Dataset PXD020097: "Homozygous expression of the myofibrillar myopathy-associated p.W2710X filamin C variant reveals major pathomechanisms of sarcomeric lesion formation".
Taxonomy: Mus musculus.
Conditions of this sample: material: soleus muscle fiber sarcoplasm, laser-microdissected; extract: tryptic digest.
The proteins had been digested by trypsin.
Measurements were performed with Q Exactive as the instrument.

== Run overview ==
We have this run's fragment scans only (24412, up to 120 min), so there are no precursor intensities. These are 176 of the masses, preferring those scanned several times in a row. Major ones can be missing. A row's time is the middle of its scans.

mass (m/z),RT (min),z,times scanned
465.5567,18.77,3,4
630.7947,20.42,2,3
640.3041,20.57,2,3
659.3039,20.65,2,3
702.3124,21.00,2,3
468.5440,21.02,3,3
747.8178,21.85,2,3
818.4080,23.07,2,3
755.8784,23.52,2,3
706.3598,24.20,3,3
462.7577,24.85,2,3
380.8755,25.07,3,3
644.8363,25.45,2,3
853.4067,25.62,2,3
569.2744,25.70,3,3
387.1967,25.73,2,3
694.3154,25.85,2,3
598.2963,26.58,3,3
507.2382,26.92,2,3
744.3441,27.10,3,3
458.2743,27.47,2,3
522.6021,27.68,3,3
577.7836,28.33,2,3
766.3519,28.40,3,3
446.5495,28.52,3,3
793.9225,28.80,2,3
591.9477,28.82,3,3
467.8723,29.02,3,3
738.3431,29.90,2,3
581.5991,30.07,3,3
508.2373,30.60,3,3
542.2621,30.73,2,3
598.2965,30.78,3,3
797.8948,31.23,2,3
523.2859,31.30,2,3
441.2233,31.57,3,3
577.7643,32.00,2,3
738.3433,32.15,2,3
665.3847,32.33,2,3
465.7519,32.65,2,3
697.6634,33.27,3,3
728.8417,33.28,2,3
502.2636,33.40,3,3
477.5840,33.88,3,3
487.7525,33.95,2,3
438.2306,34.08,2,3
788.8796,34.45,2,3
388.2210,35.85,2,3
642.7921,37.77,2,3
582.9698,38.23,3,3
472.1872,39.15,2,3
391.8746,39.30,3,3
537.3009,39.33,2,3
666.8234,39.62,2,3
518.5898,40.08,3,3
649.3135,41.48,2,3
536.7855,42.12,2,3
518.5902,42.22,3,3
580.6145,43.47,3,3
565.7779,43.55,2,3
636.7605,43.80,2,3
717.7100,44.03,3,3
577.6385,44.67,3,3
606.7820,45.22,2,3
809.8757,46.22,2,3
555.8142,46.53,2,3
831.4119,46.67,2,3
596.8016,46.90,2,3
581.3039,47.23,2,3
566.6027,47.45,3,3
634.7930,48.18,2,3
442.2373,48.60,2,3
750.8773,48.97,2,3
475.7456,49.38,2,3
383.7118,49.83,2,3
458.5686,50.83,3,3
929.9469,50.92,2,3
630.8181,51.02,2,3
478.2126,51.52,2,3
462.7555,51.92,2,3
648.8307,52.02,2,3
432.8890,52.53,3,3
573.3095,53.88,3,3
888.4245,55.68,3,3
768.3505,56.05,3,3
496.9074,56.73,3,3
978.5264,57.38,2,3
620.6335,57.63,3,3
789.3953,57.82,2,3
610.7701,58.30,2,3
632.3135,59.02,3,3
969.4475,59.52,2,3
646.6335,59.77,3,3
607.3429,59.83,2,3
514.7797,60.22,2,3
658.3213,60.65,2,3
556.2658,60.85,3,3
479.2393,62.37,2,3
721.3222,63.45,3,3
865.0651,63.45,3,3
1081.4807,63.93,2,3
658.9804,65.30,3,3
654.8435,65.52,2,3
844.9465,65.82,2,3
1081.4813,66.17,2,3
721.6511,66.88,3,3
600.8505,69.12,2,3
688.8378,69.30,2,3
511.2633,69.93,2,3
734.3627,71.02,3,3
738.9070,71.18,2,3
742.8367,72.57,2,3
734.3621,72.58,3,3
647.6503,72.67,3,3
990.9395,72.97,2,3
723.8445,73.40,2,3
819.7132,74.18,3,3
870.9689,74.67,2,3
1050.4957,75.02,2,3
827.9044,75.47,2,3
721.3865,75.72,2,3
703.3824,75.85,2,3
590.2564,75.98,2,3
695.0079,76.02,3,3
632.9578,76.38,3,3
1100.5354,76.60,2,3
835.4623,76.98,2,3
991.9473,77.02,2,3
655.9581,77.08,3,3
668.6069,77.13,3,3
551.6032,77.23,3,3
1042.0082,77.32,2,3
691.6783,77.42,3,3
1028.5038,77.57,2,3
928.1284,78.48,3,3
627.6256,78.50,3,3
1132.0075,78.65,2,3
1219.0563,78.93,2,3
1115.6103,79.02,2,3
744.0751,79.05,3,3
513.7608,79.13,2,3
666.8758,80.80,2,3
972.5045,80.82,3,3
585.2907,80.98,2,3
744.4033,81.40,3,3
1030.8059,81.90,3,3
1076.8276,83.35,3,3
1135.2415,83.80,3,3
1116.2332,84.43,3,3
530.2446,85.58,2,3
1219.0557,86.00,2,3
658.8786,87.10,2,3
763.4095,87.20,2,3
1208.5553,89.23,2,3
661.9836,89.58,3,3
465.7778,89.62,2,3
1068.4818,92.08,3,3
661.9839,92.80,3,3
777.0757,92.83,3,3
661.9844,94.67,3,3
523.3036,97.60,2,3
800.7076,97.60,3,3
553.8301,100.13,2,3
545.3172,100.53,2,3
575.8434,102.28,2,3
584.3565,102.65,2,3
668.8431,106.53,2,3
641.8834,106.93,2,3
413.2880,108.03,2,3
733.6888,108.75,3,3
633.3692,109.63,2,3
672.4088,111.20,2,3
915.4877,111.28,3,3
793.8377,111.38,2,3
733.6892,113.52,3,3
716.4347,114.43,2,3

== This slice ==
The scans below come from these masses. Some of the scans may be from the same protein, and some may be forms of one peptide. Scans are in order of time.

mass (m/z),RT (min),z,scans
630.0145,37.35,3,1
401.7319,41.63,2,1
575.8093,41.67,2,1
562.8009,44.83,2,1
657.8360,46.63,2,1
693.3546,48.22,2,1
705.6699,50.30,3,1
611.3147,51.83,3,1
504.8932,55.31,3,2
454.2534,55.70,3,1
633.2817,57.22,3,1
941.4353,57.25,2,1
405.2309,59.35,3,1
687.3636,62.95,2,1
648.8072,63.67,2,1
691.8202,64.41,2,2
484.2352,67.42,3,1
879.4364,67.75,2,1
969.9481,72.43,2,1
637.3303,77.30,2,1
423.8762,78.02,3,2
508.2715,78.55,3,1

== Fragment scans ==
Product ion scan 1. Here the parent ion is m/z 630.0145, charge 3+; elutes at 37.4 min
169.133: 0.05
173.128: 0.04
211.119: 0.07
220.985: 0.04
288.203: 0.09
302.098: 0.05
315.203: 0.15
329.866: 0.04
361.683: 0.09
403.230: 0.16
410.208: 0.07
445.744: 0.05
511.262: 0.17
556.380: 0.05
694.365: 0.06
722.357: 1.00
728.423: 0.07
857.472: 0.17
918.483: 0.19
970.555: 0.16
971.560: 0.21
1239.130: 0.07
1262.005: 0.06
Annotated peaks: 315.203 [y3 +PAK], 556.380 [y5 +LK], 728.423 [y7 +GD], 857.472 [y8 +E], 970.555 [y9 +I], 511.262 [b4], 722.357 [b6 +PN], 361.683 [b6 2+], 410.208 [b7 2+ +P], 918.483 [b8 +V], 694.365 [a6], 302.098 [internal-EGD]
ID: [+57.0215]-ARPEPNPVIEGDLKPAK
Certainty: 55%
Not ruled out: ARPE[+57.0215]PNPVIEGDLKPAK (prob. 15%); other (prob. 30%)
The fragments leave the site open.
Source protein: NADH dehydrogenase [ubiquinone] 1 alpha subcomplex subunit 8 (Ndufa8, Q9DCJ5), if the peptide is right

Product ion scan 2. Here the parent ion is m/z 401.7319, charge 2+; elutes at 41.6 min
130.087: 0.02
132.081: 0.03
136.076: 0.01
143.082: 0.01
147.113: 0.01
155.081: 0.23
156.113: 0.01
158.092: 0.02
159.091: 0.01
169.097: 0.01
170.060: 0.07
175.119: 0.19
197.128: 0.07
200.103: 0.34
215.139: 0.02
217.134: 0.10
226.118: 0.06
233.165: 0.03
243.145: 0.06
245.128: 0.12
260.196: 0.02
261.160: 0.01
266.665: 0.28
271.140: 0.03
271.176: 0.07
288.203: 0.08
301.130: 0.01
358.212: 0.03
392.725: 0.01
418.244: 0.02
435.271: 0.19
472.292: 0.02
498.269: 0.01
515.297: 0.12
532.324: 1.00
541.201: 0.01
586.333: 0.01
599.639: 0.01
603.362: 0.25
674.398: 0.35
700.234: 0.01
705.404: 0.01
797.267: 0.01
Annotated peaks: 175.119 [y1 +R], 288.203 [y2 +L], 435.271 [y3 +F], 532.324 [y4 +P], 266.665 [y4 2+], 603.362 [y5 +A], 674.398 [y6 +A], 200.103 [b3 +GAA], 271.140 [b4 +A], 158.092 [y1-NH3], 271.176 [y2-NH3], 418.244 [y3-NH3], 515.297 [y4-NH3], 586.333 [y5-NH3], 243.145 [a4], 392.725 [precursor-H2O 2+], 143.082 [internal-AA], 169.097 [internal-AP], 217.134 [internal-PF-CO], 233.165 [internal-FL-CO], 245.128 [internal-PF], 261.160 [internal-FL], 358.212 [internal-PFL]
ID: GAAAPFLR
Certainty: 99%
Not ruled out: nothing close
Source protein: Myosin-7 (Myh7, Q91Z83)

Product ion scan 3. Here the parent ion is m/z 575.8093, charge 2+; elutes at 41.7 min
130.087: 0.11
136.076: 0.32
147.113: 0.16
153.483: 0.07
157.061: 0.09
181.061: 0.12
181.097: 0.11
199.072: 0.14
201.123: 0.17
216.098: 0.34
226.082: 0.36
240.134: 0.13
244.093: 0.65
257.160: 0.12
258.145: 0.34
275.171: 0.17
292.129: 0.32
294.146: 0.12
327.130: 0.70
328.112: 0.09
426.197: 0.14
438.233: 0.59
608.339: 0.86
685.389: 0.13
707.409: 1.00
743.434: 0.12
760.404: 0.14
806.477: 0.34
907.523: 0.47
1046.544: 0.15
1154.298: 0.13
Annotated peaks: 147.113 [y1 +K], 275.171 [y2 +Q], 438.233 [y3 +Y], 608.339 [y5 +GL], 707.409 [y6 +V], 806.477 [y7 +V], 907.523 [y8 +T], 244.093 [b2 +NE], 130.087 [y1-NH3], 257.160 [y2-H2O], 258.145 [y2-NH3], 226.082 [b2-H2O], 327.130 [b3-H2O], 328.112 [b3-NH3], 426.197 [b4-H2O], 216.098 [a2], 201.123 [internal-TV], 292.129 [internal-YQ], 136.076 [immonium Y]
ID: NETVVGLYQK
Certainty: 99%
Not ruled out: nothing close
Source protein: Myosin-7 (Myh7, Q91Z83) (or a close relative)

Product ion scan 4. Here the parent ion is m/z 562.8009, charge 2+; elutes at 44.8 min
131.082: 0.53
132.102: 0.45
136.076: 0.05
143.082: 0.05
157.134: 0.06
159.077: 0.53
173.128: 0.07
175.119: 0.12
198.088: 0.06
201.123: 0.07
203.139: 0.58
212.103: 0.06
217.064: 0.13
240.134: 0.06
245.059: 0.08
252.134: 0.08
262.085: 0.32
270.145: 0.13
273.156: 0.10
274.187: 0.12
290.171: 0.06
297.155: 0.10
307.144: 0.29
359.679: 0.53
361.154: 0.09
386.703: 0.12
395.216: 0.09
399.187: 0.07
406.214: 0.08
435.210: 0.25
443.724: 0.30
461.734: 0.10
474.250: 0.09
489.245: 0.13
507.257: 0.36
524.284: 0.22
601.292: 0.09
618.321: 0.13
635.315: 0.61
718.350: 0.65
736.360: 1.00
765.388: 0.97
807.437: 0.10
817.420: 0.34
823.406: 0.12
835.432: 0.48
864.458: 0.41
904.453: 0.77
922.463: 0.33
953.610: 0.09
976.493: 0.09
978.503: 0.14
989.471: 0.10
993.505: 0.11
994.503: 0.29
Annotated peaks: 132.102 [y1 +L], 203.139 [y2 +A], 290.171 [y3 +S], 273.156 [b3 +KGS], 507.257 [b5 +SF], 635.315 [b6 +Q], 736.360 [b7 +T], 835.432 [b8 +V], 922.463 [b9 +S], 461.734 [b9 2+], 993.505 [b10 +A], 489.245 [b5-H2O], 718.350 [b7-H2O], 359.679 [b7-H2O 2+], 817.420 [b8-H2O], 904.453 [b9-H2O], 807.437 [a8], 131.082 [internal-SA-CO], 159.077 [internal-SA], 173.128 [internal-TV-CO], 201.123 [internal-TV]
ID: KGSSFQTVSAL
Certainty: 99%
Not ruled out: nothing close
Source protein: Myosin-7 (Myh7, Q91Z83) (or a close relative)

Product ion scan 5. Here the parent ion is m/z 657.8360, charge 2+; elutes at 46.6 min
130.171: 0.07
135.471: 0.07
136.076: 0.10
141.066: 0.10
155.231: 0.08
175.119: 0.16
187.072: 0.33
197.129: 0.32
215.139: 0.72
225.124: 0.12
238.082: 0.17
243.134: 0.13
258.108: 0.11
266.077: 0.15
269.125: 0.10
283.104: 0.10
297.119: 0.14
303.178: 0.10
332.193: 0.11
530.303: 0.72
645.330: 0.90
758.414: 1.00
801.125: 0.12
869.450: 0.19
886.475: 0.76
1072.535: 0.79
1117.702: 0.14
Annotated peaks: 175.119 [y1 +R], 303.178 [y2 +Q], 530.303 [y4 +NL], 645.330 [y5 +D], 758.414 [y6 +I], 886.475 [y7 +Q], 1072.535 [y9 +GE], 243.134 [b2 +EL], 869.450 [y7-NH3], 225.124 [b2-H2O], 215.139 [a2], 187.072 [internal-GE], 258.108 [internal-EQ]
ID: ELGEQIDNLQR
Certainty: 99%
Not ruled out: nothing close
Source protein: Myosin-7 (Myh7, Q91Z83) (or a close relative)

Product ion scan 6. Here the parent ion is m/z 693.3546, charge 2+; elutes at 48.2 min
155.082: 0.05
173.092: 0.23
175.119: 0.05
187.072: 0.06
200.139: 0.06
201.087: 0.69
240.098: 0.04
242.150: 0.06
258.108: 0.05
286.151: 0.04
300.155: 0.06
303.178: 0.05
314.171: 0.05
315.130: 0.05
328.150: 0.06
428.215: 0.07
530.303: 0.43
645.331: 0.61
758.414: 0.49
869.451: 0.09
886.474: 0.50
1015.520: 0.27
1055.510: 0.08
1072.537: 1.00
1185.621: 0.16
Compared with scan 5, this peptide measures about 71.04 Da heavier. Shared peaks include scan 5's y1, y2, y4, y5, y6, y7 and y9. Shifted by that mass: scan 5's b2 to 314.171 (b3 here).
Annotated peaks: 175.119 [y1 +R], 303.178 [y2 +Q], 530.303 [y4 +NL], 645.331 [y5 +D], 758.414 [y6 +I], 886.474 [y7 +Q], 1015.520 [y8 +E], 1072.537 [y9 +G], 1185.621 [y10 +L], 201.087 [b2 +AE], 314.171 [b3 +L], 286.151 [y2-NH3], 869.451 [y7-NH3], 1055.510 [y9-NH3], 173.092 [a2], 187.072 [internal-GE], 240.098 [internal-EQ-H2O], 242.150 [internal-QI], 258.108 [internal-EQ], 300.155 [internal-ELG], 315.130 [internal-GEQ], 428.215 [internal-LGEQ]
ID: AELGEQIDNLQR
Certainty: 99%
Not ruled out: nothing close
Source protein: Myosin-7 (Myh7, Q91Z83) (or a close relative)

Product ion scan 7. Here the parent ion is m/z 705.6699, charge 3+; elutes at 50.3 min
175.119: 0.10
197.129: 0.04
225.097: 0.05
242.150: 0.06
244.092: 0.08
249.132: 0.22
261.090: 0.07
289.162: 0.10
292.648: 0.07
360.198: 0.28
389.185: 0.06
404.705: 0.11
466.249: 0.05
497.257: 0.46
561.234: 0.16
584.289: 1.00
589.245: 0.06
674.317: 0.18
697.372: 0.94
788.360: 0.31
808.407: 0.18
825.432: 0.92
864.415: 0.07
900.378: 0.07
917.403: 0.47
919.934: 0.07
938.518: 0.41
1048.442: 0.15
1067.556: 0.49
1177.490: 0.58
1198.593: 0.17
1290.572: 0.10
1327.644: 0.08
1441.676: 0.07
Annotated peaks: 175.119 [y1 +R], 289.162 [y2 +N], 360.198 [y3 +A], 497.257 [y4 +H], 249.132 [y4 2+], 584.289 [y5 +S], 292.648 [y5 2+], 697.372 [y6 +L], 825.432 [y7 +Q], 938.518 [y8 +I], 1067.556 [y9 +E], 1198.593 [y10 +M], 1327.644 [y11 +E], 1441.676 [y12 +N], 389.185 [b3 +KME], 561.234 [b5 +GD], 674.317 [b6 +L], 788.360 [b7 +N], 917.403 [b8 +E], 1048.442 [b9 +M], 1177.490 [b10 +E], 589.245 [b10 2+], 1290.572 [b11 +I], 808.407 [y7-NH3], 404.705 [y7-NH3 2+], 900.378 [b8-NH3], 225.097 [internal-SH], 242.150 [internal-IQ], 244.092 [internal-NE], 261.090 [internal-ME]
ID: KMEGDLNEMEIQLSHANR
Certainty: 99%
Not ruled out: nothing close
Source protein: Myosin-7 (Myh7, Q91Z83)

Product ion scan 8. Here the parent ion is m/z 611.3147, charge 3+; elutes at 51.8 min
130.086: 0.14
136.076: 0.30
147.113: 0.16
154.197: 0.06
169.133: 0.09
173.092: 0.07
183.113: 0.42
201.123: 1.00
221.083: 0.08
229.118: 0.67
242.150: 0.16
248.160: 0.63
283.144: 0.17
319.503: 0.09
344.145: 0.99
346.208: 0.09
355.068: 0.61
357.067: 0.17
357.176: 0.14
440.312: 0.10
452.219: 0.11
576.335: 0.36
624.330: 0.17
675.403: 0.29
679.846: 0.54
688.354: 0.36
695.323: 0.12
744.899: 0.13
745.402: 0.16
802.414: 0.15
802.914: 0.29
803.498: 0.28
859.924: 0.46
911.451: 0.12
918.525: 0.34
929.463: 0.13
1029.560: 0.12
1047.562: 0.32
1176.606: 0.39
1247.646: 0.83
Annotated peaks: 147.113 [y1 +K], 248.160 [y2 +T], 576.335 [y5 +NTL], 675.403 [y6 +V], 803.498 [y7 +K], 918.525 [y8 +D], 1047.562 [y9 +E], 1176.606 [y10 +E], 1247.646 [y11 +A], 624.330 [y11 2+], 688.354 [y12 2+ +Q], 744.899 [y13 2+ +L], 802.414 [y14 2+ +D], 859.924 [y15 2+ +D], 229.118 [b2 +LD], 344.145 [b3 +D], 130.086 [y1-NH3], 1029.560 [y9-H2O], 679.846 [y12-NH3 2+], 201.123 [a2], 242.150 [internal-LQ], 357.176 [internal-DLQ], 745.402 [y13 2+ isotope]
ID: LDDLQAEEDKVNTLTK
Certainty: 99%
Not ruled out: nothing close
Source protein: Myosin-7 (Myh7, Q91Z83) (or a close relative)

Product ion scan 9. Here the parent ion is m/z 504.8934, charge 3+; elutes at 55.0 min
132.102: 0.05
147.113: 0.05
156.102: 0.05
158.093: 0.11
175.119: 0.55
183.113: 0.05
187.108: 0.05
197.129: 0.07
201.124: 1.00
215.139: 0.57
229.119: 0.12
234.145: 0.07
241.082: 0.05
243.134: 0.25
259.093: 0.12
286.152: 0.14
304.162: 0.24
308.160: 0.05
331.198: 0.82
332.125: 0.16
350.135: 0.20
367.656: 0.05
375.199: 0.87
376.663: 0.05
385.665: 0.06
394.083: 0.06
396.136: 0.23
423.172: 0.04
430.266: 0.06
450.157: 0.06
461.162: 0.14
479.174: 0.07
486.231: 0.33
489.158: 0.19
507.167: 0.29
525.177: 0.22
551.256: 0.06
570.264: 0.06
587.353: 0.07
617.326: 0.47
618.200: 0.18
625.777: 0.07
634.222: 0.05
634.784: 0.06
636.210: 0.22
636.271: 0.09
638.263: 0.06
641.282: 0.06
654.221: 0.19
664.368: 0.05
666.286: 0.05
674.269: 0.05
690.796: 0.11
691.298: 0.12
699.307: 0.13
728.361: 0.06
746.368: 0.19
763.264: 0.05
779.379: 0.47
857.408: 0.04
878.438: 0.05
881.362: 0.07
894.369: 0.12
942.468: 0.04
Annotated peaks: none
ID: no reliable match

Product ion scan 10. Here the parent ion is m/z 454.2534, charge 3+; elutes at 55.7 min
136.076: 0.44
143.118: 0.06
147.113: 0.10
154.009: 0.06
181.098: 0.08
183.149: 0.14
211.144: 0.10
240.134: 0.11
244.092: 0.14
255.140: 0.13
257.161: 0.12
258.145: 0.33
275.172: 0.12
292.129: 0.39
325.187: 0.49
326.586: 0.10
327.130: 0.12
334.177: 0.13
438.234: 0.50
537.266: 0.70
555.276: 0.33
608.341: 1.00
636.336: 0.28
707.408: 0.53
Relative to scan 3, this peptide measures about 210.13 Da heavier. Shared peaks include scan 3's y1, y2, y3, y5 and y6.
Annotated peaks: 147.113 [y1 +K], 275.172 [y2 +Q], 438.234 [y3 +Y], 608.341 [y5 +GL], 707.408 [y6 +V], 211.144 [b2 +PL], 325.187 [b3 +N], 555.276 [b5 +ET], 257.161 [y2-H2O], 258.145 [y2-NH3], 537.266 [b5-H2O], 636.336 [b6-H2O], 183.149 [a2], 244.092 [internal-NE], 292.129 [internal-YQ], 334.177 [internal-GLY], 136.076 [immonium Y]
ID: PLNETVVGLYQK
Certainty: 99%
Not ruled out: nothing close
Source protein: Myosin-7 (Myh7, Q91Z83) (or a close relative)

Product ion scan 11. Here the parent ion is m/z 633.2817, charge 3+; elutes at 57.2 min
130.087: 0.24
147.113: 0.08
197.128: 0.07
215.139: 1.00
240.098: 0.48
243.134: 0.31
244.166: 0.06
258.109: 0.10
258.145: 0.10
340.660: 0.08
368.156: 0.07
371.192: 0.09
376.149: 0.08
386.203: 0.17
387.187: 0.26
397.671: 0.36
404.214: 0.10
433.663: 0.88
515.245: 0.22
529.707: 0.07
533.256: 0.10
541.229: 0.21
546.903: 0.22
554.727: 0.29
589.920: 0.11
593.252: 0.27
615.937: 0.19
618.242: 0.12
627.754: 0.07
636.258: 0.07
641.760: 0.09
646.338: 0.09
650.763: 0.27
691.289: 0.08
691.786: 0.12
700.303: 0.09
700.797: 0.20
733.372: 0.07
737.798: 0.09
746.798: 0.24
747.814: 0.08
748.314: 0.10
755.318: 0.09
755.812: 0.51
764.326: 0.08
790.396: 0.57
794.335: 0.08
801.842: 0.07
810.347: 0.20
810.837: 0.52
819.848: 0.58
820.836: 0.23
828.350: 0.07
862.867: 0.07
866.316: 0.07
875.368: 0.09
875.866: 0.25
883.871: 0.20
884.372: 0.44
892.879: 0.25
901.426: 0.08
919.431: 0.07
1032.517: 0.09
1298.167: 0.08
Annotated peaks: 147.113 [y1 +K], 404.214 [y3 +QE], 533.256 [y4 +E], 646.338 [y5 +L], 733.372 [y6 +S], 790.396 [y7 +G], 919.431 [y8 +E], 1032.517 [y9 +L], 593.252 [y10 2+ +D[+37.9469]], 650.763 [y11 2+ +D], 700.303 [y12 2+ +V], 764.326 [y13 2+ +Q], 828.350 [y14 2+ +Q], 892.879 [y15 2+ +E], 243.134 [b2 +LE], 371.192 [b3 +Q], 866.316 [b7], 130.087 [y1-NH3], 258.145 [y2-H2O], 386.203 [y3-H2O], 387.187 [y3-NH3], 515.245 [y4-H2O], 901.426 [y8-H2O], 641.760 [y11-H2O 2+], 691.289 [y12-H2O 2+], 691.786 [y12-NH3 2+], 755.318 [y13-H2O 2+], 755.812 [y13-NH3 2+], 819.848 [y14-NH3 2+], 883.871 [y15-H2O 2+], 884.372 [y15-NH3 2+], 215.139 [a2], 240.098 [internal-EQ-H2O], 258.109 [internal-EQ]
ID: LEQQVDDLEGSLEQEK plus a calcium ion in place of two protons (+37.947 Da), site not determined
Certainty: 90%
Not ruled out: nothing close
Source protein: Myosin-7 (Myh7, Q91Z83) (or a close relative)

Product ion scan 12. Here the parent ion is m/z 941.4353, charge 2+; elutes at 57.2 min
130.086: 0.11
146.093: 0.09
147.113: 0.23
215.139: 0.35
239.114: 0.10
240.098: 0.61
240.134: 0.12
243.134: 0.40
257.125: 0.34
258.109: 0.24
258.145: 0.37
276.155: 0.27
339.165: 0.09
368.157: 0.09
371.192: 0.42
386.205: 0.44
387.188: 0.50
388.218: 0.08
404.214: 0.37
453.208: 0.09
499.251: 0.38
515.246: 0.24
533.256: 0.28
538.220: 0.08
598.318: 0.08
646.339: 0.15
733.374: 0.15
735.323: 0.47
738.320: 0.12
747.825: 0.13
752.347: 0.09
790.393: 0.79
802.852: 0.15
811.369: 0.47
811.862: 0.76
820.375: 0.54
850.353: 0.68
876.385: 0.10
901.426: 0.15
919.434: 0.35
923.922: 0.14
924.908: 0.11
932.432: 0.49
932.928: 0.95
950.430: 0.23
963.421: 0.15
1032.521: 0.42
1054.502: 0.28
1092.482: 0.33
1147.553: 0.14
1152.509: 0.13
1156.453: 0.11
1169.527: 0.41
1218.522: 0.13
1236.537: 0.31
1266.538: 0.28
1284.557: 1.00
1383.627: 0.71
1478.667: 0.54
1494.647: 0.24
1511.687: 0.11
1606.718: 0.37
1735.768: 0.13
Relative to scan 11, this peptide measures about 15.97 Da lighter. Shared peaks include scan 11's y1, y3, y4, y5, y6, y7, y8 and y9. Moved by the same mass, divided by the ion's charge: scan 11's b7 to 850.353, y14 2+ to 820.375.
Annotated peaks: 147.113 [y1 +K], 276.155 [y2 +E], 404.214 [y3 +Q], 533.256 [y4 +E], 646.339 [y5 +L], 733.374 [y6 +S], 790.393 [y7 +G], 919.434 [y8 +E], 1032.521 [y9 +L], 1147.553 [y10 +D], 1284.557 [y11 +D[+21.9819]], 1383.627 [y12 +V], 1511.687 [y13 +Q], 820.375 [y14 2+ +Q], 243.134 [b2 +LE], 371.192 [b3 +Q], 499.251 [b4 +Q], 598.318 [b5 +V], 735.323 [b6 +D[+21.9819]], 850.353 [b7 +D], 1092.482 [b9 +LE], 1236.537 [b11 +GS], 1478.667 [b13 +LE], 1606.718 [b14 +Q], 1735.768 [b15 +E], 130.086 [y1-NH3], 258.145 [y2-H2O], 386.205 [y3-H2O], 387.188 [y3-NH3], 515.246 [y4-H2O], 901.426 [y8-H2O], 1266.538 [y11-H2O], 1494.647 [y13-NH3], 747.825 [y13-NH3 2+], 811.369 [y14-H2O 2+], 811.862 [y14-NH3 2+], 876.385 [y15-NH3 2+], 1218.522 [b11-H2O], 215.139 [a2], 932.432 [precursor-H2O 2+], 932.928 [precursor-NH3 2+], 240.098 [internal-EQ-H2O], 257.125 [internal-QQ], 258.109 [internal-EQ]
ID: LEQQVDDLEGSLEQEK and a sodium ion in place of a proton (+21.982 Da), position not fixed by the fragments
Certainty: 90%
Not ruled out: nothing close
Source protein: Myosin-7 (Myh7, Q91Z83) (or a close relative)

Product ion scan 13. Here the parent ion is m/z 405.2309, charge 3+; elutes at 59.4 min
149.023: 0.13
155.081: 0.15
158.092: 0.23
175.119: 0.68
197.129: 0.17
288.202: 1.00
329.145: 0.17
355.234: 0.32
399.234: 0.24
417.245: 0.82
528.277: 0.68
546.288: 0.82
Annotated peaks: 175.119 [y1 +R], 288.202 [y2 +L], 417.245 [y3 +E], 546.288 [y4 +E], 355.234 [b3 +LLQ], 158.092 [y1-NH3], 399.234 [y3-H2O], 528.277 [y4-H2O], 329.145 [internal-QAE]
ID: LLQAEIEELR
Certainty: 50%
Not ruled out: LLQAELEELR (prob. 50%)
Leucine and isoleucine cannot be told apart here.
Source protein: Myosin-7 (Myh7, Q91Z83) (or a close relative)

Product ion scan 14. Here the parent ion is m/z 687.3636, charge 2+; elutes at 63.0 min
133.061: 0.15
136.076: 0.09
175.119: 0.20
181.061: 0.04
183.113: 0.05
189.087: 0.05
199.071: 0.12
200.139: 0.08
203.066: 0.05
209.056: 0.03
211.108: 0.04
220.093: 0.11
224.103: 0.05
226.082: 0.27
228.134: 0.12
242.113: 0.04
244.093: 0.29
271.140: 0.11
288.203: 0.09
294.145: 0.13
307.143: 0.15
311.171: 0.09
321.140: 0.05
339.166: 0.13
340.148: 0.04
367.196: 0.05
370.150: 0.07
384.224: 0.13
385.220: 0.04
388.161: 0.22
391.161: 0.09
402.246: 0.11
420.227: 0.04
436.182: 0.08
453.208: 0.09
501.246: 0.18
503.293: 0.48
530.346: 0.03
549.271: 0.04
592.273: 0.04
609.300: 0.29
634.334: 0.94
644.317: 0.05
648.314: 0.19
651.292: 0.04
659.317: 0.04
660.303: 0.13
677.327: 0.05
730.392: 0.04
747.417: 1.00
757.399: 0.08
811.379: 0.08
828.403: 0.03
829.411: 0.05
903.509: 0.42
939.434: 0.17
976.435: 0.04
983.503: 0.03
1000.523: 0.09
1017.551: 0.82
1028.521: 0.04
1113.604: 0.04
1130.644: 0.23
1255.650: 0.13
Annotated peaks: 175.119 [y1 +R], 288.203 [y2 +L], 402.246 [y3 +N], 503.293 [y4 +T], 634.334 [y5 +M], 747.417 [y6 +L], 903.509 [y7 +K[+27.9949]], 1017.551 [y8 +N], 1130.644 [y9 +L], 244.093 [b2 +EN], 385.220 [y3-NH3], 730.392 [y6-NH3], 1000.523 [y8-NH3], 1113.604 [y9-NH3], 226.082 [b2-H2O], 339.166 [b3-H2O], 340.148 [b3-NH3], 453.208 [b4-H2O], 609.300 [b5-H2O], 200.139 [internal-NL-CO], 228.134 [internal-NL], 271.140 [internal-NK[+27.9949]], 384.224 [internal-LNK[+27.9949]]
ID: ENLNK[+27.9949]LMTNLR
Certainty: 90%
Not ruled out: nothing close
Source protein: Myosin-7 (Myh7, Q91Z83) (or a close relative)

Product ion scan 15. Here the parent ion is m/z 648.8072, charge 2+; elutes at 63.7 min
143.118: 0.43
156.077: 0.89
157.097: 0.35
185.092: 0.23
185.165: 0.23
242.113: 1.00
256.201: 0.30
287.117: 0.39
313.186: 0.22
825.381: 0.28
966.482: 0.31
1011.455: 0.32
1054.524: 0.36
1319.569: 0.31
Annotated peaks: 156.077 [y1 +H], 287.117 [y2 +M], 185.092 [b2 +SP], 242.113 [b3 +G], 157.097 [a2]
ID: SPGVMDNPLVMH
Certainty: 90%
Not ruled out: nothing close
Source protein: Myosin-7 (Myh7, Q91Z83)

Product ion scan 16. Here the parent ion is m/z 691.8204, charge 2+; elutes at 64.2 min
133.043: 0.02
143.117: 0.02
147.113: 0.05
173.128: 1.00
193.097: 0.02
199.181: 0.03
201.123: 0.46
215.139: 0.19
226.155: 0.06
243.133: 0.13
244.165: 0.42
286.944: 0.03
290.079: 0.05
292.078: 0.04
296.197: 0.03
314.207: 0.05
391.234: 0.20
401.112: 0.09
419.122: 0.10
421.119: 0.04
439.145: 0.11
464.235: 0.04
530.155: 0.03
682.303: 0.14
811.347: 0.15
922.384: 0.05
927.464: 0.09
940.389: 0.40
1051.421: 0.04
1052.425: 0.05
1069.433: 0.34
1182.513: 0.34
Annotated peaks: 147.113 [y1 +K], 244.165 [y2 +P], 391.234 [y3 +F], 682.303 [y5 +C[+57.0215]M], 811.347 [y6 +E], 940.389 [y7 +E], 1069.433 [y8 +E], 1182.513 [y9 +L], 201.123 [b2 +SI], 314.207 [b3 +L], 226.155 [y2-H2O], 922.384 [y7-H2O], 1051.421 [y8-H2O], 296.197 [b3-H2O], 173.128 [a2], 215.139 [internal-LE-CO], 243.133 [internal-LE], 290.079 [internal-EC[+57.0215]], 292.078 [internal-C[+57.0215]M], 401.112 [internal-EEC[+57.0215]-H2O], 419.122 [internal-EEC[+57.0215]], 421.119 [internal-EC[+57.0215]M], 439.145 [internal-C[+57.0215]MF], 133.043 [immonium C(cam)], 1052.425 [y8-H2O isotope]
ID: SILEEEC[+57.0215]MFPK
Certainty: 99%
Not ruled out: nothing close
Source protein: Myosin-7 (Myh7, Q91Z83) (or a close relative)

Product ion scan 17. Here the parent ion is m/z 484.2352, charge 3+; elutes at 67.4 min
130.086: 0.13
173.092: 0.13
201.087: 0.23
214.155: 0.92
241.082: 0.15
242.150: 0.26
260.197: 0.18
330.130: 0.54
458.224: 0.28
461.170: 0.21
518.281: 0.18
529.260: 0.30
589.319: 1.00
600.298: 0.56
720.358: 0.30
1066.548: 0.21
Annotated peaks: 260.197 [y2 +LK], 518.281 [y4 +EE], 589.319 [y5 +A], 720.358 [y6 +M], 242.150 [b2 +[+57.0215]-AI], 458.224 [b4 +TD], 529.260 [b5 +A], 600.298 [b6 +A], 130.086 [y1-NH3], 214.155 [a2], 173.092 [internal-AE-CO], 201.087 [internal-AE], 330.130 [internal-AEE], 461.170 [internal-MAEE]
ID: [+57.0215]-AITDAAMMAEELK
Certainty: 75%
Not ruled out: other (prob. 25%)
Source protein: Myosin-7 (Myh7, Q91Z83) (or a close relative), if the peptide is right

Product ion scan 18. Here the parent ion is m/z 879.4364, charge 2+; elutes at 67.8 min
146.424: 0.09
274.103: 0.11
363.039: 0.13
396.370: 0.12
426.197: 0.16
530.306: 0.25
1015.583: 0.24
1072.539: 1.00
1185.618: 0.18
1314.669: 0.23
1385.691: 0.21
Compared with scan 6, this peptide measures about 372.16 Da heavier. The peaks in common include scan 6's y4, y9 and y10.
Annotated peaks: 530.306 [y4], 1072.539 [y9], 1185.618 [y10 +L], 1314.669 [y11 +E], 1385.691 [y12 +A], 274.103 [b3 +ADS], 426.197 [b5-H2O]
ID: ADSVAELGEQIDNLQR
Certainty: 90%
Not ruled out: nothing close
Source protein: Myosin-7 (Myh7, Q91Z83) (or a close relative)

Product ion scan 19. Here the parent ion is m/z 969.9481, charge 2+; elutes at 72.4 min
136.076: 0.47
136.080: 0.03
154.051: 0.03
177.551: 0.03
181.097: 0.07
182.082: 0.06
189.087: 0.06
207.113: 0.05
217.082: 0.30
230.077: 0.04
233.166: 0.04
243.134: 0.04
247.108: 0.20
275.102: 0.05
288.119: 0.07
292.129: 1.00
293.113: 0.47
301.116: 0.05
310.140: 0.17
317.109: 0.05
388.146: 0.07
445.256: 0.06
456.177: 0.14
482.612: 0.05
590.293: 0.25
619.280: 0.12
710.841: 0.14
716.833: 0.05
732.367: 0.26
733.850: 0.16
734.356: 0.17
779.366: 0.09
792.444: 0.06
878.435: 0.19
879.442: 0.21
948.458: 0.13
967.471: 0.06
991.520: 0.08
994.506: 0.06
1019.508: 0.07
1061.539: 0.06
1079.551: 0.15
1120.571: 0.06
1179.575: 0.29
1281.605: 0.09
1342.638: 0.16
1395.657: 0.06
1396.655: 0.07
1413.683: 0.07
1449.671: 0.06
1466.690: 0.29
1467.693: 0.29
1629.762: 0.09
Annotated peaks: 182.082 [y1 +Y], 310.140 [y2 +Q], 217.082 [b2 +SE], 288.119 [b3 +A], 619.280 [b6 +PPH], 732.367 [b7 +I], 879.442 [b8 +F], 1079.551 [b10 +SI], 1281.605 [b12 +SD], 1395.657 [b13 +N], 1466.690 [b14 +A], 733.850 [b14 2+], 1629.762 [b15 +Y], 292.129 [y2-H2O], 293.113 [y2-NH3], 456.177 [y3-NH3], 948.458 [b9-H2O], 1061.539 [b10-H2O], 1449.671 [b14-NH3], 189.087 [a2], 230.077 [internal-DN], 301.116 [internal-DNA], 317.109 [internal-SDN], 388.146 [internal-SDNA], 445.256 [internal-PPHI], 136.076 [immonium Y], 734.356 [b14 2+ isotope], 1396.655 [b13 isotope], 1467.693 [b14 isotope]
ID: SEAPPHIFSISDNAYQY
Certainty: 99%
Not ruled out: nothing close
Source protein: Myosin-7 (Myh7, Q91Z83) (or a close relative)

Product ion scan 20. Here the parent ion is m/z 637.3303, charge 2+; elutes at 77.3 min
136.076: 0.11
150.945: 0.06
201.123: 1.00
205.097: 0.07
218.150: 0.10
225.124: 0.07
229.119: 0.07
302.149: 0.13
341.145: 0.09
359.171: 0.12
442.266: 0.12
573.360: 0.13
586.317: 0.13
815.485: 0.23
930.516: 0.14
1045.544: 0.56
Annotated peaks: 218.150 [y2 +AK], 573.360 [y5 +LT[+27.9949]L], 815.485 [y7 +LE], 930.516 [y8 +D], 1045.544 [y9 +D], 229.119 [b2 +DI], 442.266 [y4-H2O], 201.123 [a2]
ID: DIDDLELT[+27.9949]LAK
Certainty: 85%
Not ruled out: other (prob. 15%)
Source protein: Myosin-7 (Myh7, Q91Z83) (or a close relative)

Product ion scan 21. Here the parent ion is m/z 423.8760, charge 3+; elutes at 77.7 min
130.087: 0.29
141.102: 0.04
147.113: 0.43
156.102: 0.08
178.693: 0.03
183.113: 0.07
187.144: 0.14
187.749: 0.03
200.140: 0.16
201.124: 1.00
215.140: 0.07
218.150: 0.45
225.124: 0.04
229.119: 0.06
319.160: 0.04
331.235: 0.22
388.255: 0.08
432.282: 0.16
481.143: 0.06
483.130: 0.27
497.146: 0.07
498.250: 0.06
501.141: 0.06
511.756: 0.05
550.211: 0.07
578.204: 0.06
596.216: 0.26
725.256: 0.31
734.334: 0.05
Annotated peaks: 147.113 [y1 +K], 218.150 [y2 +A], 331.235 [y3 +L], 432.282 [y4 +T], 229.119 [b2 +DI], 483.130 [b4 +D[+23.9581]D], 596.216 [b5 +L], 725.256 [b6 +E], 130.087 [y1-NH3], 200.140 [y2-H2O], 578.204 [b5-H2O], 201.124 [a2], 187.144 [internal-LT-CO], 215.140 [internal-LT], 497.146 [internal-D[+23.9581]DLE]
ID: DIDDLELTLAK and an aluminium ion in place of three protons (+23.958 Da), position not fixed by the fragments
Certainty: 90%
Not ruled out: nothing close
Source protein: Myosin-7 (Myh7, Q91Z83) (or a close relative)

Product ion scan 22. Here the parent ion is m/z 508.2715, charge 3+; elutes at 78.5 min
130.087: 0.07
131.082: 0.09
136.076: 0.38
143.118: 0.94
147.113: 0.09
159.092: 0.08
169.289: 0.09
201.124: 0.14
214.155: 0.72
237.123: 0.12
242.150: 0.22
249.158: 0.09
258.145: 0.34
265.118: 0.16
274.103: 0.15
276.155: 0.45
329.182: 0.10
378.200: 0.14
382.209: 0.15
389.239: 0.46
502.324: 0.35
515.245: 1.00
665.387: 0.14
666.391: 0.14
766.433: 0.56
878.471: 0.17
Annotated peaks: 147.113 [y1 +K], 276.155 [y2 +E], 389.239 [y3 +L], 502.324 [y4 +L], 665.387 [y5 +Y], 766.433 [y6 +T], 242.150 [b2 +[+57.0215]-LA], 329.182 [b3 +S], 515.245 [b5 +AD], 130.087 [y1-NH3], 258.145 [y2-H2O], 382.209 [b4-H2O], 143.118 [a1], 214.155 [a2], 237.123 [internal-TY-CO], 265.118 [internal-TY], 274.103 [internal-SAD], 378.200 [internal-TYL], 136.076 [immonium Y]
ID: [+57.0215]-LASADIETYLLEK
Certainty: 75%
Not ruled out: other (prob. 25%)
Source protein: Myosin-7 (Myh7, Q91Z83) (or a close relative), if the peptide is right

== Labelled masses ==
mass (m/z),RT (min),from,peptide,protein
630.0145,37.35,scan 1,[+57.0215]-ARPEPNPVIEGDLKPAK (uncertain),"Ndufa8, if the peptide is right"
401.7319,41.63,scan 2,GAAAPFLR,Myh7
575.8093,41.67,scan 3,NETVVGLYQK,Myh7 (or a close relative)
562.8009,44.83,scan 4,KGSSFQTVSAL,Myh7 (or a close relative)
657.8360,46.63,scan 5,ELGEQIDNLQR,Myh7 (or a close relative)
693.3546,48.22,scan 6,AELGEQIDNLQR,Myh7 (or a close relative)
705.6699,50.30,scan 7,KMEGDLNEMEIQLSHANR,Myh7
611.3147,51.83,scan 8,LDDLQAEEDKVNTLTK,Myh7 (or a close relative)
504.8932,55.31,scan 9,unlabelled,-
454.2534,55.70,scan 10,PLNETVVGLYQK,Myh7 (or a close relative)
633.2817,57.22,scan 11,LEQQVDDLEGSLEQEK + a calcium ion in place of two protons (+37.947 Da) (site open),Myh7 (or a close relative)
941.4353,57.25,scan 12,LEQQVDDLEGSLEQEK + a sodium ion in place of a proton (+21.982 Da) (site open),Myh7 (or a close relative)
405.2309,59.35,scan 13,LLQAEIEELR (I or L uncertain),Myh7 (or a close relative)
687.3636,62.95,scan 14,ENLNK[+27.9949]LMTNLR,Myh7 (or a close relative)
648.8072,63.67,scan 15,SPGVMDNPLVMH,Myh7
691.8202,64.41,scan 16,SILEEEC[+57.0215]MFPK,Myh7 (or a close relative)
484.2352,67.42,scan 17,[+57.0215]-AITDAAMMAEELK (uncertain),"Myh7 (or a close relative), if the peptide is right"
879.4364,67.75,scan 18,ADSVAELGEQIDNLQR,Myh7 (or a close relative)
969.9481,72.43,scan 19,SEAPPHIFSISDNAYQY,Myh7 (or a close relative)
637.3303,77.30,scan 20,DIDDLELT[+27.9949]LAK,Myh7 (or a close relative)
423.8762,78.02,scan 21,"DIDDLELTLAK plus an aluminium ion in place of three protons (+23.958 Da), site not determined",Myh7 (or a close relative)
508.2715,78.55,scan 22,[+57.0215]-LASADIETYLLEK (uncertain),"Myh7 (or a close relative), if the peptide is right"

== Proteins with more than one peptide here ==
- Scans 2, 3, 4, 5, 6, 7, 8, 10, 11, 12, 13, 14, 15, 16, 18, 19, 20 and 21: 16 peptides of Myosin-7 (Myh7, Q91Z83). These scans cover residues 10-17, 148-164, 532-542, 600-611, 640-650, 653-663, 680-691, 953-963, 1007-1022, 1027-1042, 1197-1212, 1617-1634 and 1680-1689 of its 1935 residues. 13 of the peptides could also come from a close relative. Scans 17 and 22 may belong here too.